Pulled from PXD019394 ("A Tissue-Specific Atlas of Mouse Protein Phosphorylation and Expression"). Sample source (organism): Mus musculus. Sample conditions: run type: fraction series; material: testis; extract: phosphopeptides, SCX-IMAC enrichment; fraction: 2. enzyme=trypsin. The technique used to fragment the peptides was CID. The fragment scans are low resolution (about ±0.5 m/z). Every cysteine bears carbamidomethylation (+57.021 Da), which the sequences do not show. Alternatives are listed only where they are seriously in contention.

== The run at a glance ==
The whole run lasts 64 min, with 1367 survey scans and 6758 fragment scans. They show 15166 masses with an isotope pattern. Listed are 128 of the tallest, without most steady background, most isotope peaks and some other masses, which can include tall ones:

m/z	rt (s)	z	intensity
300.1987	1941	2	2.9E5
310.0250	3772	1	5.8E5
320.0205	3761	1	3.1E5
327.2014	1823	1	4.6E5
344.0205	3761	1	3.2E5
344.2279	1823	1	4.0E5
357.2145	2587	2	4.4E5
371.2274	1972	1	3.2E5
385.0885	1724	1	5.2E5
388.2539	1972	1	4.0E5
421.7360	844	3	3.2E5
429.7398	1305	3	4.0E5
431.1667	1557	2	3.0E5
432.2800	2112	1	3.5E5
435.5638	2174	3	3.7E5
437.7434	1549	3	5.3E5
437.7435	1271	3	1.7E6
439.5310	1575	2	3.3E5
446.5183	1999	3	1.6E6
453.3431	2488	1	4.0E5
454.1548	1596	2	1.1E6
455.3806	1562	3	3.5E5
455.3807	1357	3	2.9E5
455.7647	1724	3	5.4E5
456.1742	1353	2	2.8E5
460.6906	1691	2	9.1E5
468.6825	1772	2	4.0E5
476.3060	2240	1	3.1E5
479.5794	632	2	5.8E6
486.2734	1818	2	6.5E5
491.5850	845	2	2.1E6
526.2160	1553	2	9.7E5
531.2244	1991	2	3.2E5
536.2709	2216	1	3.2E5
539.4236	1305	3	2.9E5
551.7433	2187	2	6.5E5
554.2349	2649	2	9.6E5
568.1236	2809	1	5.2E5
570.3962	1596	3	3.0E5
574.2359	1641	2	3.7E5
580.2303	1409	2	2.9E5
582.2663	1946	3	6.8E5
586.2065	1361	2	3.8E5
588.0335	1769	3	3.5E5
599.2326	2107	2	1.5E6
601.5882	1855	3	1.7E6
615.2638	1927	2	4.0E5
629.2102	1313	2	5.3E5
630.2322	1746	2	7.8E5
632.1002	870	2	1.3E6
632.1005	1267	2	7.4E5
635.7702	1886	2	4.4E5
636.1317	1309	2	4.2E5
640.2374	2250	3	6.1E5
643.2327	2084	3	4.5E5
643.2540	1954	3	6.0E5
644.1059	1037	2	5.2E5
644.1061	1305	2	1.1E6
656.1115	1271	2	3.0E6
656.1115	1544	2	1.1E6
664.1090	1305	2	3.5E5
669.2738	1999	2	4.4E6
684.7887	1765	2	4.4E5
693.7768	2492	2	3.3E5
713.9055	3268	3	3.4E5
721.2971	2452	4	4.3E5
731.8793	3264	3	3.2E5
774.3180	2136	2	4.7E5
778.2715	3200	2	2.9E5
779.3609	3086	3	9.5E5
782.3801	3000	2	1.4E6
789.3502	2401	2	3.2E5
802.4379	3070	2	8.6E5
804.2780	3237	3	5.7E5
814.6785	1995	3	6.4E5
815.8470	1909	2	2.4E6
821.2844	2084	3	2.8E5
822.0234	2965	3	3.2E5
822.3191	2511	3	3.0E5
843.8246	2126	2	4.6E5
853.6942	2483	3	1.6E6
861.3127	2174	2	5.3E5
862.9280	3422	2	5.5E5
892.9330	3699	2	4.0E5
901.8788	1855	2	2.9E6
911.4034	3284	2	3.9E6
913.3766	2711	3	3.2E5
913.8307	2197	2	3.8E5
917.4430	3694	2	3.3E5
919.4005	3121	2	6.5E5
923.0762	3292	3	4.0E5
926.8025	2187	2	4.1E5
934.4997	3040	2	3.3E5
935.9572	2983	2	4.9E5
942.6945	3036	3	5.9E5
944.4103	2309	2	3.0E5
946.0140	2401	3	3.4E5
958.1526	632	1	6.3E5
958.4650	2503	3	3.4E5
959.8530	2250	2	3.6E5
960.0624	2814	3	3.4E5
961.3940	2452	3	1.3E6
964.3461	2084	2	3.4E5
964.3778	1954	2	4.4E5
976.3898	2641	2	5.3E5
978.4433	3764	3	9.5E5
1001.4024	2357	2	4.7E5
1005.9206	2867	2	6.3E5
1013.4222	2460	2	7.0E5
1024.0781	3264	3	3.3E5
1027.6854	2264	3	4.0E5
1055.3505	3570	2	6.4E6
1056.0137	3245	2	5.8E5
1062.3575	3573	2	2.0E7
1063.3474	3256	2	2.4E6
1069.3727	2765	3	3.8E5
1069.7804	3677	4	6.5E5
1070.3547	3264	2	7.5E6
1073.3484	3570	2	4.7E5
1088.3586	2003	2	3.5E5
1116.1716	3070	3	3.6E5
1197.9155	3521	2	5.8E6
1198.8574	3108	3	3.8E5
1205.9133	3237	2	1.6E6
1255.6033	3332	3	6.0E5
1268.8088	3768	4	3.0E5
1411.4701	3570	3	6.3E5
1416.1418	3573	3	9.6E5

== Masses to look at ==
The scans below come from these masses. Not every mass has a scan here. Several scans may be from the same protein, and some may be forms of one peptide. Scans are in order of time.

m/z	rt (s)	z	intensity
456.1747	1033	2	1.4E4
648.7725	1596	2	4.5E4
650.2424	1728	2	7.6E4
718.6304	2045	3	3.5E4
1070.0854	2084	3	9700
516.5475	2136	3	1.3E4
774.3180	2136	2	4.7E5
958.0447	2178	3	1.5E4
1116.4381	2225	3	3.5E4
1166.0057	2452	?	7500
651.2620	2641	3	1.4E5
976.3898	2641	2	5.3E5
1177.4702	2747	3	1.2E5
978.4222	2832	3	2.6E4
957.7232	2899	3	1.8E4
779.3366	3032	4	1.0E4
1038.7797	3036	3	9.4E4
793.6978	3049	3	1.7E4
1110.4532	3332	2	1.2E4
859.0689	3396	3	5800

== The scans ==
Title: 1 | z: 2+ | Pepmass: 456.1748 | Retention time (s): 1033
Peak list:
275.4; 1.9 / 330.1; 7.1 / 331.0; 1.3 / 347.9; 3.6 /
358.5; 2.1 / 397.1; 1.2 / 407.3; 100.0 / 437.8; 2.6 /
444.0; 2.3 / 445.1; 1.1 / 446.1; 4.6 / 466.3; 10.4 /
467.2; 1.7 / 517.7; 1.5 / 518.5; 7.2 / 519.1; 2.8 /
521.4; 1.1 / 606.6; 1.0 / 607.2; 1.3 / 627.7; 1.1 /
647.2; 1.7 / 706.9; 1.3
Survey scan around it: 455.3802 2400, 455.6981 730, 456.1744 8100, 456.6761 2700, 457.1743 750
Top hit: S[Phospho]PT[Phospho]PPPR (near certain)
Source protein: Serine/arginine repetitive matrix protein 1 (Srrm1, Q52KI8)
Matched peaks: 466.3: y4 | 446.1: b3 | 347.9: b3-H3PO4 | 407.3: p-H3PO4(2+) | 467.2: y4 13C

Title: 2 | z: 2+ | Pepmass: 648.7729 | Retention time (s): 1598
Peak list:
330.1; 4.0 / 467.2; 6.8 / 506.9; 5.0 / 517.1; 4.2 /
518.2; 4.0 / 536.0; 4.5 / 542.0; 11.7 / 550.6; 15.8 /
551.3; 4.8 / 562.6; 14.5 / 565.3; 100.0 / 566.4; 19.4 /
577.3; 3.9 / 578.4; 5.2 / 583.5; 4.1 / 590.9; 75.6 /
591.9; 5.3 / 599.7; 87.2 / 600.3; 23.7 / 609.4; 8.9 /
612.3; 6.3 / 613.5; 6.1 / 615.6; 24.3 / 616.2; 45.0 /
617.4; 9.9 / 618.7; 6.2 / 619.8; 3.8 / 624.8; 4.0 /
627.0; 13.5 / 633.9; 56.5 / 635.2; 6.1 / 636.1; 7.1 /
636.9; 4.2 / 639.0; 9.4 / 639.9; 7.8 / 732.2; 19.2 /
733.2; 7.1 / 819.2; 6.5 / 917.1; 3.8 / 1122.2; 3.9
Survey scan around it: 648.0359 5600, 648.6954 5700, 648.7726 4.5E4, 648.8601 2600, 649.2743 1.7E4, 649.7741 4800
Top hit: APQT[Phospho]SS[Phospho]PPPVR (likely); else APQT[Phospho]S[Phospho]SPPPVR (long shot); else APQTS[Phospho]S[Phospho]PPPVR (long shot)
Localization is not certain.
Source protein: Serine/arginine repetitive matrix protein 1 (Srrm1, Q52KI8)
Matched peaks under the best match: 565.3: y5 | 819.2: y7 | 467.2: b5-H3PO4 | 732.2: b6 or y6 | 599.7: p-H3PO4(2+) | 566.4: y5 13C

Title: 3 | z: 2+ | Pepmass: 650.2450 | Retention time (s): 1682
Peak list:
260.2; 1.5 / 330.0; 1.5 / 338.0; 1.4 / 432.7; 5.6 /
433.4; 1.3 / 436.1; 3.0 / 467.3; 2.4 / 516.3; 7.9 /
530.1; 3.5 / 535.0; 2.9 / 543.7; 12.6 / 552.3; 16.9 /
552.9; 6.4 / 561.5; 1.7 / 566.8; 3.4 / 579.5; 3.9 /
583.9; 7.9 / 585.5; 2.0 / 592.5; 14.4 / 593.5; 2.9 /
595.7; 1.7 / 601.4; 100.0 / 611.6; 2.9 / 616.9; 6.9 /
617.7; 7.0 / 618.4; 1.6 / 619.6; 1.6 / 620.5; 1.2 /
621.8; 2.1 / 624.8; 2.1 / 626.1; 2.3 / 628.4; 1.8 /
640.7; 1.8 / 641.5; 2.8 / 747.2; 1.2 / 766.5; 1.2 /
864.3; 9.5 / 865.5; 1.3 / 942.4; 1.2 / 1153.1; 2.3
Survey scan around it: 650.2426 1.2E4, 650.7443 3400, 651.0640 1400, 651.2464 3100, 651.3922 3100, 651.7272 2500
Top hit: S[Phospho]TS[Phospho]PS[Phospho]PSRLK (likely); else S[Phospho]TS[Phospho]PSPS[Phospho]RLK (long shot)
Localization is not certain.
Source protein: U4/U6.U5 small nuclear ribonucleoprotein 27 kDa protein (Snrnp27, Q8K194)
Matched peaks under the best match: 260.2: y2 | 864.3: y7 | 432.7: y7(2+) | 516.3: y8(2+) | 566.8: y9(2+) | 436.1: b3 | 1153.1: b9 | 467.3: y8-H3PO4(2+) | 338.0: b3-H3PO4 | 601.4: p-H3PO4(2+) | 865.5: y7 13C

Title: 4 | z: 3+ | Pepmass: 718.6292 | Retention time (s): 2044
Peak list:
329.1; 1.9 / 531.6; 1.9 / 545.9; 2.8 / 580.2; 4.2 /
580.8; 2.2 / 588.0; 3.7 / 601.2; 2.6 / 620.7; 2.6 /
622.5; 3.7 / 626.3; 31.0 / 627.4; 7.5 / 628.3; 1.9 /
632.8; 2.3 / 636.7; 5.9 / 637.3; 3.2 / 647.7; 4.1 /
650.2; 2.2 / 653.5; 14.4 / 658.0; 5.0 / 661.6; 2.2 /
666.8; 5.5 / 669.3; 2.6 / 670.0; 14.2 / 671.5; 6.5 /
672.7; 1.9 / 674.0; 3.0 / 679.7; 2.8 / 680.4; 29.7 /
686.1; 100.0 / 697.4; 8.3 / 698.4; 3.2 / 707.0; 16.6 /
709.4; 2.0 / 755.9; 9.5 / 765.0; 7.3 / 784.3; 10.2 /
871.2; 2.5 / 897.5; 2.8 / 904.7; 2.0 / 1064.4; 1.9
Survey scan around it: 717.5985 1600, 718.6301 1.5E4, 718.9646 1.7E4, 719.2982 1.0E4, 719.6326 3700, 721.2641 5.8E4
Top hit: AAGGS[Phospho]S[Phospho]QGSRAS[Phospho]LSAPTVGPR (long shot); else AAGGS[Phospho]S[Phospho]QGS[Phospho]RASLSAPTVGPR (long shot); else AAGGS[Phospho]SQGS[Phospho]RAS[Phospho]LSAPTVGPR (long shot); else AAGGSS[Phospho]QGS[Phospho]RAS[Phospho]LSAPTVGPR (long shot)
Localization is not certain.
Source protein: Non-structural maintenance of chromosomes element 3 homolog (Nsmce3, Q9CPR8)
Matched peaks under the best match: 329.1: y3 | 626.3: y6 | 697.4: y7 | 784.3: y8 | 897.5: y9 | 545.9: b11(2+) | 669.3: y14-H3PO4(2+) | 580.2: b12-H3PO4(2+) | 636.7: b13-H3PO4(2+) | 755.9: b15-H2O(2+) | 680.4: b14-H3PO4(2+) or y7-NH3 | 686.1: p-H3PO4(3+) | 627.4: y6 13C | 698.4: y7 13C

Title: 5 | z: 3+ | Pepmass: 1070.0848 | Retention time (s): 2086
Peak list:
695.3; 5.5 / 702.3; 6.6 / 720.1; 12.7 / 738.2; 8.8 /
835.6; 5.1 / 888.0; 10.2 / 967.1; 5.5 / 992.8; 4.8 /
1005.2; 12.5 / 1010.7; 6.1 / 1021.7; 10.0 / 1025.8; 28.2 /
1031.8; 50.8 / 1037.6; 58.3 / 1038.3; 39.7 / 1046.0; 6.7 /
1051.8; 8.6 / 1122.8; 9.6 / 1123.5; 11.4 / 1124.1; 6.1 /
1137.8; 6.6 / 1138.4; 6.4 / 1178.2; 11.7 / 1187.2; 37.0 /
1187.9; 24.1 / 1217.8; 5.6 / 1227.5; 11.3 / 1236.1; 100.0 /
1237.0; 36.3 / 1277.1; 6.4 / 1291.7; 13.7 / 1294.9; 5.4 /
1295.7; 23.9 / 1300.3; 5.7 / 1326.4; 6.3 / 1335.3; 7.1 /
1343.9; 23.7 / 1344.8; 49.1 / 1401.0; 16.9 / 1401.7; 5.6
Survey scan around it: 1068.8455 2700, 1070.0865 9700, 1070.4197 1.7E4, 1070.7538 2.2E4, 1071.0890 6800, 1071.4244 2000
Top hit: SYSALSEPEPQSSAS[Phospho]QS[Phospho]SGASEADS[Phospho]PRQK (long shot); else SYSALSEPEPQSSASQSS[Phospho]GAS[Phospho]EADS[Phospho]PRQK (long shot); else SYSALSEPEPQSS[Phospho]ASQS[Phospho]SGASEADS[Phospho]PRQK (long shot); else SYSALSEPEPQSSAS[Phospho]QSS[Phospho]GASEADS[Phospho]PRQK (long shot)
Localization is not certain.
Source protein: Mediator of DNA damage checkpoint protein 1 (Mdc1, Q5PSV9), if the peptide is right
Matched peaks under the best match: 695.3: y5 | 888.0: y15(2+) | 967.1: y17(2+) | 1122.8: y20(2+) | 1187.9: y21(2+) | 1236.1: y22(2+) | 1343.9: y24(2+) | 1401.0: y25(2+) | 738.2: b7 | 835.6: b8 | 1025.8: y19-H3PO4(2+) | 1138.4: y21-H3PO4(2+) | 1294.9: y24-H3PO4(2+) | 1291.7: y23-H2O(2+) or b25-H3PO4(2+) | 1037.6: p-H3PO4(3+)

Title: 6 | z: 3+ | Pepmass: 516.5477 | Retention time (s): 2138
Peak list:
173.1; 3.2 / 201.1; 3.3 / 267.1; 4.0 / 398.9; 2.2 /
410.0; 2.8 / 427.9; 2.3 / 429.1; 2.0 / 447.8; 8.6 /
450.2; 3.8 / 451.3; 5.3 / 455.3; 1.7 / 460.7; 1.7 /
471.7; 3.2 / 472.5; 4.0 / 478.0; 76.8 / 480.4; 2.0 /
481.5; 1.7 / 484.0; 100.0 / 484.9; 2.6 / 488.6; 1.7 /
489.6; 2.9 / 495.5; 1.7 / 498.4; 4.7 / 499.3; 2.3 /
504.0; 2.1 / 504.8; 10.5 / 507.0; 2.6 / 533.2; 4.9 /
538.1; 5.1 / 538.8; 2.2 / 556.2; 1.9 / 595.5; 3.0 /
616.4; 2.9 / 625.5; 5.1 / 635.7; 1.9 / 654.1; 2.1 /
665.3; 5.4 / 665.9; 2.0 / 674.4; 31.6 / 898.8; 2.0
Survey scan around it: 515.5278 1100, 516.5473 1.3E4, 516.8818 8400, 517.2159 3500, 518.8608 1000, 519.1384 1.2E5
Top hit: TVGTNT[Phospho]PPS[Phospho]PGFGR (very likely)
Source protein: Tensin-1 (Tns1, E9Q0S6)
Matched peaks: 533.2: y5 | 267.1: y5(2+) | 447.8: y8(2+) | 538.1: y9(2+) | 595.5: y10(2+) | 674.4: y12(2+) | 201.1: b2 | 654.1: b6 | 625.5: y12-H3PO4(2+) | 556.2: b6-H3PO4 | 173.1: a2 | 484.0: p-H3PO4(3+)

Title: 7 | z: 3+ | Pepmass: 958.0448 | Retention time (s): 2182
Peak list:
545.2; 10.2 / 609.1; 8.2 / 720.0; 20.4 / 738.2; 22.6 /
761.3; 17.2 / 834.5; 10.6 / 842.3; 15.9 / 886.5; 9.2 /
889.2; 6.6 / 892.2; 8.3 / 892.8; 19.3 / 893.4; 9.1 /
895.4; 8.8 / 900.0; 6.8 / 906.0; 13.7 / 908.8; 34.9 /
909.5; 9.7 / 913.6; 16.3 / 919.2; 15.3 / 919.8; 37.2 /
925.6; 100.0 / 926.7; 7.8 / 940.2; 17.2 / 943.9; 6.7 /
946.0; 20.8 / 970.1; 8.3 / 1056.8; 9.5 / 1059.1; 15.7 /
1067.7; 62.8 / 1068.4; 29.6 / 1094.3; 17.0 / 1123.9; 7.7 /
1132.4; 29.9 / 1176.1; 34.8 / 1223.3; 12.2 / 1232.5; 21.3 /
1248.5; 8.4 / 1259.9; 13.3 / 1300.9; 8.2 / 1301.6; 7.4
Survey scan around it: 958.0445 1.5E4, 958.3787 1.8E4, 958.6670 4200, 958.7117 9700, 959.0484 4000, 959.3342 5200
Top hit: SYSALSEPEPQSS[Phospho]ASQSS[Phospho]GASEADSPR (long shot); else SYSALSEPEPQS[Phospho]SASQSS[Phospho]GASEADSPR (long shot); else SYSALSEPEPQSSAS[Phospho]QSS[Phospho]GASEADSPR (long shot); else SYSALSEPEPQSS[Phospho]ASQS[Phospho]SGASEADSPR (long shot)
Localization is not certain.
Source protein: Mediator of DNA damage checkpoint protein 1 (Mdc1, Q5PSV9), if the peptide is right
Matched peaks under the best match: 545.2: y5 | 761.3: y7 | 889.2: y9 | 842.3: y16(2+) | 1067.7: y20(2+) | 1132.4: y21(2+) | 1176.1: y22(2+) | 1232.5: y23(2+) | 609.1: b6 | 738.2: b7 | 908.8: b17(2+) | 900.0: b17-H2O(2+) | 943.9: b18-H3PO4(2+) | 906.0: y18-H3PO4(2+) or y17(2+) | 1248.5: b24-H2O(2+) or a12 | 1300.9: b25(2+) or b26-H3PO4(2+) | 925.6: p-H3PO4(3+)

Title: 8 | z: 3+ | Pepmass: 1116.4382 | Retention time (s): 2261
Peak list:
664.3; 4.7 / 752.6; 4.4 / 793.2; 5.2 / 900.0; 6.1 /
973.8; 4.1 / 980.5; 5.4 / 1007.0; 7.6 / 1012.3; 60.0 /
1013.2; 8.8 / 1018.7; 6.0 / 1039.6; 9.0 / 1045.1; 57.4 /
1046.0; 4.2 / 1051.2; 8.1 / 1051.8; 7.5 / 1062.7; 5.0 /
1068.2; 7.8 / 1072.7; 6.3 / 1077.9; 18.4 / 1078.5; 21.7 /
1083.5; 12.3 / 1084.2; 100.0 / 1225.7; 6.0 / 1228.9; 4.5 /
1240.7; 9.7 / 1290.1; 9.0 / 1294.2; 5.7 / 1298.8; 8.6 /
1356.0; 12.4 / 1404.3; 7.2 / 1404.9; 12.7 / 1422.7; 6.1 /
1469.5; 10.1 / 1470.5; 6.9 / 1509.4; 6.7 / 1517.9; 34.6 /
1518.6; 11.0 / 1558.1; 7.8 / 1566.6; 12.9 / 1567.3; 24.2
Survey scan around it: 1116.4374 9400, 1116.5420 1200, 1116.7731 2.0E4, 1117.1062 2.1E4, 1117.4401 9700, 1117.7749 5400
Top hit: SQPQVLVEQSQSAS[Phospho]GRDS[Phospho]DT[Phospho]DVEEESSGR (long shot); else SQPQVLVEQSQS[Phospho]ASGRDS[Phospho]DT[Phospho]DVEEESSGR (long shot); else SQPQVLVEQSQS[Phospho]AS[Phospho]GRDS[Phospho]DTDVEEESSGR (long shot); else SQPQVLVEQSQS[Phospho]AS[Phospho]GRDSDT[Phospho]DVEEESSGR (long shot)
Localization is not certain.
Source protein: Mediator of DNA damage checkpoint protein 1 (Mdc1, Q5PSV9), if the peptide is right
Matched peaks under the best match: 664.3: y6 | 900.0: y15(2+) | 1062.7: y18(2+) | 1298.8: y22(2+) | 1566.6: y27(2+) | 1045.1: y27(3+) | 752.6: b7 | 1356.0: y24-H3PO4(2+) | 1469.5: y26-H3PO4(2+) | 1078.5: b10-H2O | 973.8: b18-H3PO4(2+) | 1422.7: b25-H3PO4(2+) | 1012.3: y27-H3PO4(3+) or y26(3+) | 1404.9: y24(2+) or y25-H3PO4(2+) | 1517.9: y27-H3PO4(2+) or y26(2+) | 1084.2: p-H3PO4(3+)

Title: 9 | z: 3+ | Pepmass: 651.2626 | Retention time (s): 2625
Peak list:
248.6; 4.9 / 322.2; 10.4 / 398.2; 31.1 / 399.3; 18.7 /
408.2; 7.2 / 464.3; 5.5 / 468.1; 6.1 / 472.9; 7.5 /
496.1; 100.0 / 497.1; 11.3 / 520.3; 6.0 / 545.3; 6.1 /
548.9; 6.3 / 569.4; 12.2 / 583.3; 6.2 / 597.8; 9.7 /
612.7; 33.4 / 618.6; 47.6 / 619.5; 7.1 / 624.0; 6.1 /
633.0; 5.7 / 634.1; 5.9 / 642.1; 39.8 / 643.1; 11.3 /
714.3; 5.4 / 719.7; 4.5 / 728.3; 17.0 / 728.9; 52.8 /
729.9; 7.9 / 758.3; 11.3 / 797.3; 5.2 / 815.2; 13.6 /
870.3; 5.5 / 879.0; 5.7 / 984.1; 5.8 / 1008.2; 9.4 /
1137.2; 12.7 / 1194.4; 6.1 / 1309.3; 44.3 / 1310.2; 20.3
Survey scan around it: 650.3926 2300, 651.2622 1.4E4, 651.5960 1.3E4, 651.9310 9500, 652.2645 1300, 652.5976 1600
Top hit: VLLAADS[Phospho]EEEGDFPS[Phospho]GR (near certain)
Source protein: Mediator of DNA damage checkpoint protein 1 (Mdc1, Q5PSV9)
Matched peaks: 496.1: y4 | 248.6: y4(2+) | 322.2: y5(2+) | 758.3: y6 | 815.2: y7 | 408.2: y7(2+) | 472.9: y8(2+) | 870.3: y15(2+) | 468.1: b5 | 583.3: b6 | 1008.2: b9 | 1137.2: b10 | 569.4: b10(2+) | 1194.4: b11 | 597.8: b11(2+) | 1309.3: b12 | 728.9: b13(2+) | 398.2: y4-H3PO4 | 545.3: y5-H3PO4 | 797.3: y7-H2O | 520.3: b10-H3PO4(2+) | 548.9: b11-H3PO4(2+) | 719.7: b13-H2O(2+) | 728.3: b14-H3PO4(2+) | 618.6: p-H3PO4(3+) | 497.1: y4 13C | 1310.2: b12 13C

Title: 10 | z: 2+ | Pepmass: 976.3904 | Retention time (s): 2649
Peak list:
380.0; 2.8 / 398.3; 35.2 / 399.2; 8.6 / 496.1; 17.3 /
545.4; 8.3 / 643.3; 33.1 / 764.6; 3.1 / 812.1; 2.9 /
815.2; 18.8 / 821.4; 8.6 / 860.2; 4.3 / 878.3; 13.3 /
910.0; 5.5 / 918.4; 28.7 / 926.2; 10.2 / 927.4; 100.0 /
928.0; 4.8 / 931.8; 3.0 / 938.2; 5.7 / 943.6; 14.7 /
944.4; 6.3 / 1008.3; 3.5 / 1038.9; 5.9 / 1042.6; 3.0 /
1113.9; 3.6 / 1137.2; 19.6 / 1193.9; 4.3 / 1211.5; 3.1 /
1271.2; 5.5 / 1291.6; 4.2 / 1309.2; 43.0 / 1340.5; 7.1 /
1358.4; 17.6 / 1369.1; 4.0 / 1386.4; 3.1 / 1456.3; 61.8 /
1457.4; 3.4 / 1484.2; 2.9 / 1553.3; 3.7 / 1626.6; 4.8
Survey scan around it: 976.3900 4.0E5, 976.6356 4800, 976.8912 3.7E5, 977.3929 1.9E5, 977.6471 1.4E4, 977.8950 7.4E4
The same neutral mass as scan 9, in a different charge state and at about the same time. Shared peaks include that scan's b9, b10, b12, y4 and y7.
Top hit: VLLAADS[Phospho]EEEGDFPS[Phospho]GR (near certain)
Source protein: Mediator of DNA damage checkpoint protein 1 (Mdc1, Q5PSV9)
Matched peaks: 496.1: y4 | 643.3: y5 | 815.2: y7 | 1626.6: y14 | 1008.3: b9 | 1137.2: b10 | 1309.2: b12 | 1456.3: b13 | 398.3: y4-H3PO4 | 545.4: y5-H3PO4 | 926.2: y8-H2O | 1386.4: y12-H3PO4 | 764.6: y14-H3PO4(2+) | 821.4: y15-H3PO4(2+) | 878.3: y16-H3PO4(2+) | 1211.5: b12-H3PO4 | 1291.6: b12-H2O | 1358.4: b13-H3PO4 | 927.4: p-H3PO4(2+)

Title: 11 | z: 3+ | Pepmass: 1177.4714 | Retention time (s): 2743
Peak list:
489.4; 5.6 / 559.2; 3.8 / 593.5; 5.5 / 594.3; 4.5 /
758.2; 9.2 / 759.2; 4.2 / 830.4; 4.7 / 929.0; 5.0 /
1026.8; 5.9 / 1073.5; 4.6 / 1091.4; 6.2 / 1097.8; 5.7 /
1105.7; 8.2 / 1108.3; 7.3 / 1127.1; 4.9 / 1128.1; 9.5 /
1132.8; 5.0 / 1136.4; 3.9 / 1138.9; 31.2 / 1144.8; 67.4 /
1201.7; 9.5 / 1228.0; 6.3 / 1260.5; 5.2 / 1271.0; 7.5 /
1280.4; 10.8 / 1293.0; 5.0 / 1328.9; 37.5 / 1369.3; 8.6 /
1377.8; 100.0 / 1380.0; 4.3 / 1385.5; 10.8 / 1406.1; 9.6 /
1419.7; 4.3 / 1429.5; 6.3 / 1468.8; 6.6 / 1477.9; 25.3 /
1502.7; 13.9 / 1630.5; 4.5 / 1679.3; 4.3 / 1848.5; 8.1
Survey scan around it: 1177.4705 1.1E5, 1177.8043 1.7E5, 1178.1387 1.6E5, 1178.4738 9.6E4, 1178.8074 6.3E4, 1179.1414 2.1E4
Top hit: AAQSAFSIPSAGGGGGPYGS[Phospho]QDS[Phospho]VHSS[Phospho]PEDSVGAR (long shot); else AAQSAFSIPSAGGGGGPYGS[Phospho]QDSVHS[Phospho]S[Phospho]PEDSVGAR (long shot); else AAQSAFSIPSAGGGGGPYGSQDS[Phospho]VHS[Phospho]S[Phospho]PEDSVGAR (long shot); else AAQSAFSIPSAGGGGGPYGS[Phospho]QDS[Phospho]VHS[Phospho]SPEDSVGAR (long shot)
Localization is not certain.
Source protein: E3 ubiquitin-protein ligase ZNRF2 (Znrf2, Q71FD5), if the peptide is right
Matched peaks under the best match: 489.4: y5 | 830.4: y8 | 1108.3: y19(2+) | 1136.4: y20(2+) | 758.2: y20(3+) | 1377.8: y27(2+) | 1477.9: y29(2+) | 1630.5: y32(2+) | 1105.7: b23(2+) | 929.0: y17-H3PO4(2+) | 1201.7: y24-H3PO4(2+) | 1280.4: y26-H3PO4(2+) | 1385.5: y28-H3PO4(2+) | 1429.5: y29-H3PO4(2+) | 1502.7: y30-H3PO4(2+) | 559.2: b6-NH3 | 1369.3: y27-H2O(2+) or y27-NH3(2+) | 1144.8: p-H3PO4(3+)

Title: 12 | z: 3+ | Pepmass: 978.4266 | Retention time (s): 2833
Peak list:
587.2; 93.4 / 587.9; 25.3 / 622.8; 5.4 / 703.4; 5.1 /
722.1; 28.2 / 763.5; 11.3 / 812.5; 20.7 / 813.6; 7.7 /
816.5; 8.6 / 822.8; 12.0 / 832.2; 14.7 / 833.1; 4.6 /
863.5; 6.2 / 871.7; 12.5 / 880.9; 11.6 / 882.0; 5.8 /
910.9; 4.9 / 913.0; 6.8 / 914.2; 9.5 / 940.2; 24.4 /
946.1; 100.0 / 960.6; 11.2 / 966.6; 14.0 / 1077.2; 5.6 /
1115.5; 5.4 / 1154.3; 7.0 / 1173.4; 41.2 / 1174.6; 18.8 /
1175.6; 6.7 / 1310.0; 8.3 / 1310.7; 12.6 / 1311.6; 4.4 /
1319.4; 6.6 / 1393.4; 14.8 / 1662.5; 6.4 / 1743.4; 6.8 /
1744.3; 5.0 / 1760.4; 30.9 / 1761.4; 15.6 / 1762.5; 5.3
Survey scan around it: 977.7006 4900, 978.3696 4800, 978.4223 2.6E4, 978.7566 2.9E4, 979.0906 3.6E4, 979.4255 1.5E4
Top hit: S[Phospho]PLLS[Phospho]ASHSGNVT[Phospho]PTAPPYLQESSPR (long shot); else S[Phospho]PLLSAS[Phospho]HSGNVT[Phospho]PTAPPYLQESSPR (long shot); else S[Phospho]PLLSASHS[Phospho]GNVT[Phospho]PTAPPYLQESSPR (long shot)
Localization is not certain.
Source protein: Type 2 phosphatidylinositol 4,5-bisphosphate 4-phosphatase (Pip4p2, Q9CZX7), if the peptide is right
Matched peaks under the best match: 703.4: y6 | 816.5: y7 | 1173.4: y10 | 587.2: y10(2+) | 622.8: y11(2+) | 722.1: y13(2+) | 812.5: y14(2+) | 1310.7: b12 | 1760.4: b16 | 880.9: b16(2+) | 763.5: y14-H3PO4(2+) | 1393.4: b13-H3PO4 | 1662.5: b16-H3PO4 | 832.2: b16-H3PO4(2+) | 871.7: b16-H2O(2+) | 946.1: p-H3PO4(3+) | 1174.6: y10 13C | 1311.6: b12 13C | 1761.4: b16 13C

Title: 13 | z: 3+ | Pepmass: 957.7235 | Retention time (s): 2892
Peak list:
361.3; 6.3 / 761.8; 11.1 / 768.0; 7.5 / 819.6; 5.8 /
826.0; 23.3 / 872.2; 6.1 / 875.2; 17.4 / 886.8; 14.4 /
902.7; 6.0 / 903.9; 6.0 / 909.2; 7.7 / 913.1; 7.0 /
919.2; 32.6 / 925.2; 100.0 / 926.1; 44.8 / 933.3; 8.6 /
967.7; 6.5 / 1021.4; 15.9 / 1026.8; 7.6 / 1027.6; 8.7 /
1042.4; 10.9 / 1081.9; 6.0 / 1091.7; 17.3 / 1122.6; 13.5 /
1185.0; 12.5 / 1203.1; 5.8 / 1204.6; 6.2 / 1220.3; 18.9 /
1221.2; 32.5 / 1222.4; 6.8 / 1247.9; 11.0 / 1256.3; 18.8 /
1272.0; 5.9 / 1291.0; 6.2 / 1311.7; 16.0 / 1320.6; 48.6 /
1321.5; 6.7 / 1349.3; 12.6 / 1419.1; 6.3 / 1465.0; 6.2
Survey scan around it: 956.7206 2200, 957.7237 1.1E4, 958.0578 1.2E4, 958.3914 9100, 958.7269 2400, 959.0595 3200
Top hit: SLGNNGFEMATVQDSSS[Phospho]PLS[Phospho]DAAAEGR (long shot); else SLGNNGFEMATVQDS[Phospho]SS[Phospho]PLSDAAAEGR (long shot); else SLGNNGFEMATVQDS[Phospho]SSPLS[Phospho]DAAAEGR (long shot); else SLGNNGFEMATVQDSS[Phospho]SPLS[Phospho]DAAAEGR (long shot)
Localization is not certain.
Source protein: Break repair meiotic recombinase recruitment factor 1 (Brme1, Q6DIA7), if the peptide is right
Matched peaks under the best match: 361.3: y3 | 761.8: y14(2+) | 826.0: y15(2+) | 875.2: y16(2+) | 1026.8: y19(2+) | 1091.7: y20(2+) | 1021.4: b10 | 1122.6: b11 | 1220.3: b23(2+) | 1256.3: b24(2+) | 1349.3: b26(2+) | 1042.4: y20-H3PO4(2+) | 933.3: b9-NH3 | 1204.6: b12-NH3 | 1272.0: b25-H3PO4(2+) | 1311.7: b25-H2O(2+) | 1320.6: y12 or b25(2+) | 925.2: p-H3PO4(3+)

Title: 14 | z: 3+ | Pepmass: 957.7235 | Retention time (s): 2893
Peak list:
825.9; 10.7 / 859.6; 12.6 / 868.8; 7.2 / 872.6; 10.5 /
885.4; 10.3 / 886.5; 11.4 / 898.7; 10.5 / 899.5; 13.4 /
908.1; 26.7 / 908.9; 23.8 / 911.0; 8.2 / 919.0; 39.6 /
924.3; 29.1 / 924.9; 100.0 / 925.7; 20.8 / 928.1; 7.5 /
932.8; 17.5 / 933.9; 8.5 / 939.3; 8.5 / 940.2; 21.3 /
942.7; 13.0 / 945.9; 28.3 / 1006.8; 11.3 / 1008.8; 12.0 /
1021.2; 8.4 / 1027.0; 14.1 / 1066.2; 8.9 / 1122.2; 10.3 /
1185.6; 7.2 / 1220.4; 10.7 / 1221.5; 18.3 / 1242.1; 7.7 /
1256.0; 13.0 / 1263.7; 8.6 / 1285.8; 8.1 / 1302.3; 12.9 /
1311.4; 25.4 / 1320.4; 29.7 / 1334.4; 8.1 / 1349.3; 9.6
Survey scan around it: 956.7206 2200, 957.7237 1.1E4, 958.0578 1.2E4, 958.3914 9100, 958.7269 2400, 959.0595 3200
Top hit: SLGNNGFEMATVQDSSS[Phospho]PLS[Phospho]DAAAEGR (long shot); else SLGNNGFEMATVQDS[Phospho]SSPLS[Phospho]DAAAEGR (long shot); else SLGNNGFEMATVQDS[Phospho]SS[Phospho]PLSDAAAEGR (long shot); else SLGNNGFEMATVQDSS[Phospho]S[Phospho]PLSDAAAEGR (long shot)
Localization is not certain.
Source protein: Break repair meiotic recombinase recruitment factor 1 (Brme1, Q6DIA7), if the peptide is right
Matched peaks under the best match: 1320.4: y12 | 825.9: y15(2+) | 1027.0: y19(2+) | 1221.5: b12 | 1220.4: b23(2+) | 1256.0: b24(2+) | 1349.3: b26(2+) | 924.9: p-H3PO4(3+)

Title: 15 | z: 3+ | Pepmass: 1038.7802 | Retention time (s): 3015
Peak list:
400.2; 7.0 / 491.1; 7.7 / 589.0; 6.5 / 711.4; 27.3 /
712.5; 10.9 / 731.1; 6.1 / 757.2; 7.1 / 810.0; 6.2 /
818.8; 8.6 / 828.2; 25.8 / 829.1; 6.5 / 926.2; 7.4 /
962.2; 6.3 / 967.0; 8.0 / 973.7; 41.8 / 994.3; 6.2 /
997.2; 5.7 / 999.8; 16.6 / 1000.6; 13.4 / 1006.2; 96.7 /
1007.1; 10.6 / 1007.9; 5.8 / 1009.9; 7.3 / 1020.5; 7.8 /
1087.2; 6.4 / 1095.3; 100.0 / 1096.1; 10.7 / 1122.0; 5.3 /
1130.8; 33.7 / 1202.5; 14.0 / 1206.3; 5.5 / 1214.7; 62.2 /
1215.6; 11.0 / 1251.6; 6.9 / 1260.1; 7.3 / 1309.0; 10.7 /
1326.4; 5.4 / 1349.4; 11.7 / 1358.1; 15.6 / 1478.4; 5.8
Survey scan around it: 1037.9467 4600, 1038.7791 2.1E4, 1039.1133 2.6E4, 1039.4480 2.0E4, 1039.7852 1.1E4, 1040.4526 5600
Top hit: S[Phospho]QS[Phospho]GS[Phospho]PAAPVEQVVIHTDTSGDPTLPQR (very likely)
Source protein: Mediator of DNA damage checkpoint protein 1 (Mdc1, Q5PSV9)
Matched peaks: 400.2: y3 | 711.4: y6 | 818.8: y15(2+) | 997.2: y18(2+) | 1095.3: y20(2+) | 1130.8: y21(2+) | 1214.7: y23(2+) | 926.2: b8 | 1478.4: b13 | 1358.1: b25(2+) | 589.0: b5-H3PO4 | 757.2: b7-H3PO4 | 828.2: b8-H3PO4 | 973.7: b18-H3PO4(2+) | 1309.0: b25-H3PO4(2+) | 1202.5: b22(2+) or b23-H3PO4(2+) | 1006.2: p-H3PO4(3+) | 712.5: y6 13C | 829.1: b8-H3PO4 13C

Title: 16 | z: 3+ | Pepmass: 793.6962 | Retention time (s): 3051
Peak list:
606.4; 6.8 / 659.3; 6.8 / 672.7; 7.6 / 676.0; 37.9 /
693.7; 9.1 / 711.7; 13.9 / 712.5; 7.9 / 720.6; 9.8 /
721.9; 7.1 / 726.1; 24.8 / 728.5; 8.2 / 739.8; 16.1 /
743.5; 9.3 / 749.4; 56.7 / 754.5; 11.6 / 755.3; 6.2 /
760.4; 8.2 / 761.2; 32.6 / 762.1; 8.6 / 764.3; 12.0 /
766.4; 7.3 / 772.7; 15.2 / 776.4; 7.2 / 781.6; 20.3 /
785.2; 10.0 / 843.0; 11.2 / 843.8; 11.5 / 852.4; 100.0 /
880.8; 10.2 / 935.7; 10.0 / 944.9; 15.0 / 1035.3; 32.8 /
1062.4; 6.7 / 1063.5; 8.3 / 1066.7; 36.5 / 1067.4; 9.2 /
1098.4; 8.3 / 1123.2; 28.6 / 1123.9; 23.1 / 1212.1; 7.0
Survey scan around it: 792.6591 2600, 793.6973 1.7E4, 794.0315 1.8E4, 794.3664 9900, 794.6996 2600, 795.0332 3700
Top hit: NGPGPPELGSEPANCLIGQEDLD (toss-up)
Source protein: Centrosomal protein of 170 kDa protein B (Cep170b, Q80U49), if the peptide is right
Matched peaks: 676.0: y6 | 1062.4: y9 | 1035.3: b11 | 739.8: b15(2+) | 852.4: b17(2+) | 880.8: b18(2+) | 944.9: b19(2+) | 1066.7: b21(2+) | 1123.9: b22(2+)

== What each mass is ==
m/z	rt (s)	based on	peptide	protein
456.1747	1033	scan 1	S[Phospho]PT[Phospho]PPPR	Srrm1
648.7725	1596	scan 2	APQT[Phospho]SS[Phospho]PPPVR (site uncertain)	Srrm1
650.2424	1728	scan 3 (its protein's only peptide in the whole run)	S[Phospho]TS[Phospho]PS[Phospho]PSRLK (site uncertain)	Snrnp27 (rests on one peptide)
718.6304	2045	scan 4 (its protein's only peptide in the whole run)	AAGGS[Phospho]S[Phospho]QGSRAS[Phospho]LSAPTVGPR (site uncertain)	Nsmce3 (rests on one peptide)
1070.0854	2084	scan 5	SYSALSEPEPQSSAS[Phospho]QS[Phospho]SGASEADS[Phospho]PRQK (only a guess)	Mdc1, if the peptide is right
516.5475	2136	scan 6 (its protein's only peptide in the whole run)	TVGTNT[Phospho]PPS[Phospho]PGFGR	Tns1 (rests on one peptide)
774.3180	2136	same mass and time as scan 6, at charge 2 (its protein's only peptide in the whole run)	TVGTNT[Phospho]PPS[Phospho]PGFGR	Tns1 (rests on one peptide)
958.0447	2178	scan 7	SYSALSEPEPQSS[Phospho]ASQSS[Phospho]GASEADSPR (only a guess)	Mdc1, if the peptide is right
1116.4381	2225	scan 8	SQPQVLVEQSQSAS[Phospho]GRDS[Phospho]DT[Phospho]DVEEESSGR (only a guess)	Mdc1, if the peptide is right
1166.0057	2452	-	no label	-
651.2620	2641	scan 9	VLLAADS[Phospho]EEEGDFPS[Phospho]GR	Mdc1
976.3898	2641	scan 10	VLLAADS[Phospho]EEEGDFPS[Phospho]GR	Mdc1
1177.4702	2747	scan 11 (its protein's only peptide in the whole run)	AAQSAFSIPSAGGGGGPYGS[Phospho]QDS[Phospho]VHSS[Phospho]PEDSVGAR (only a guess)	Znrf2, if the peptide is right (rests on one peptide)
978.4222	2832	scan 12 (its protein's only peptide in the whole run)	S[Phospho]PLLS[Phospho]ASHSGNVT[Phospho]PTAPPYLQESSPR (only a guess)	Pip4p2, if the peptide is right (rests on one peptide)
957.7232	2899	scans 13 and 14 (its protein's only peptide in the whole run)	SLGNNGFEMATVQDSSS[Phospho]PLS[Phospho]DAAAEGR (only a guess)	Brme1, if the peptide is right (rests on one peptide)
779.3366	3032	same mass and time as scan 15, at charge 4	S[Phospho]QS[Phospho]GS[Phospho]PAAPVEQVVIHTDTSGDPTLPQR	Mdc1
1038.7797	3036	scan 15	S[Phospho]QS[Phospho]GS[Phospho]PAAPVEQVVIHTDTSGDPTLPQR	Mdc1
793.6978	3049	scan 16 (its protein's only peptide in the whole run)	NGPGPPELGSEPANCLIGQEDLD (uncertain)	Cep170b, if the peptide is right (rests on one peptide)
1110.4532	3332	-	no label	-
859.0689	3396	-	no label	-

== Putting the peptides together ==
- Scans 1 and 2: 2 peptides of Serine/arginine repetitive matrix protein 1 (Srrm1, Q52KI8). These scans cover residues 591-597 and 709-719 of its 946 residues.
- Scans 9, 10 and 15: 2 peptides of Mediator of DNA damage checkpoint protein 1 (Mdc1, Q5PSV9). These scans cover residues 162-178 and 591-618 of its 1707 residues. Scans 5, 7 and 8 may belong here too.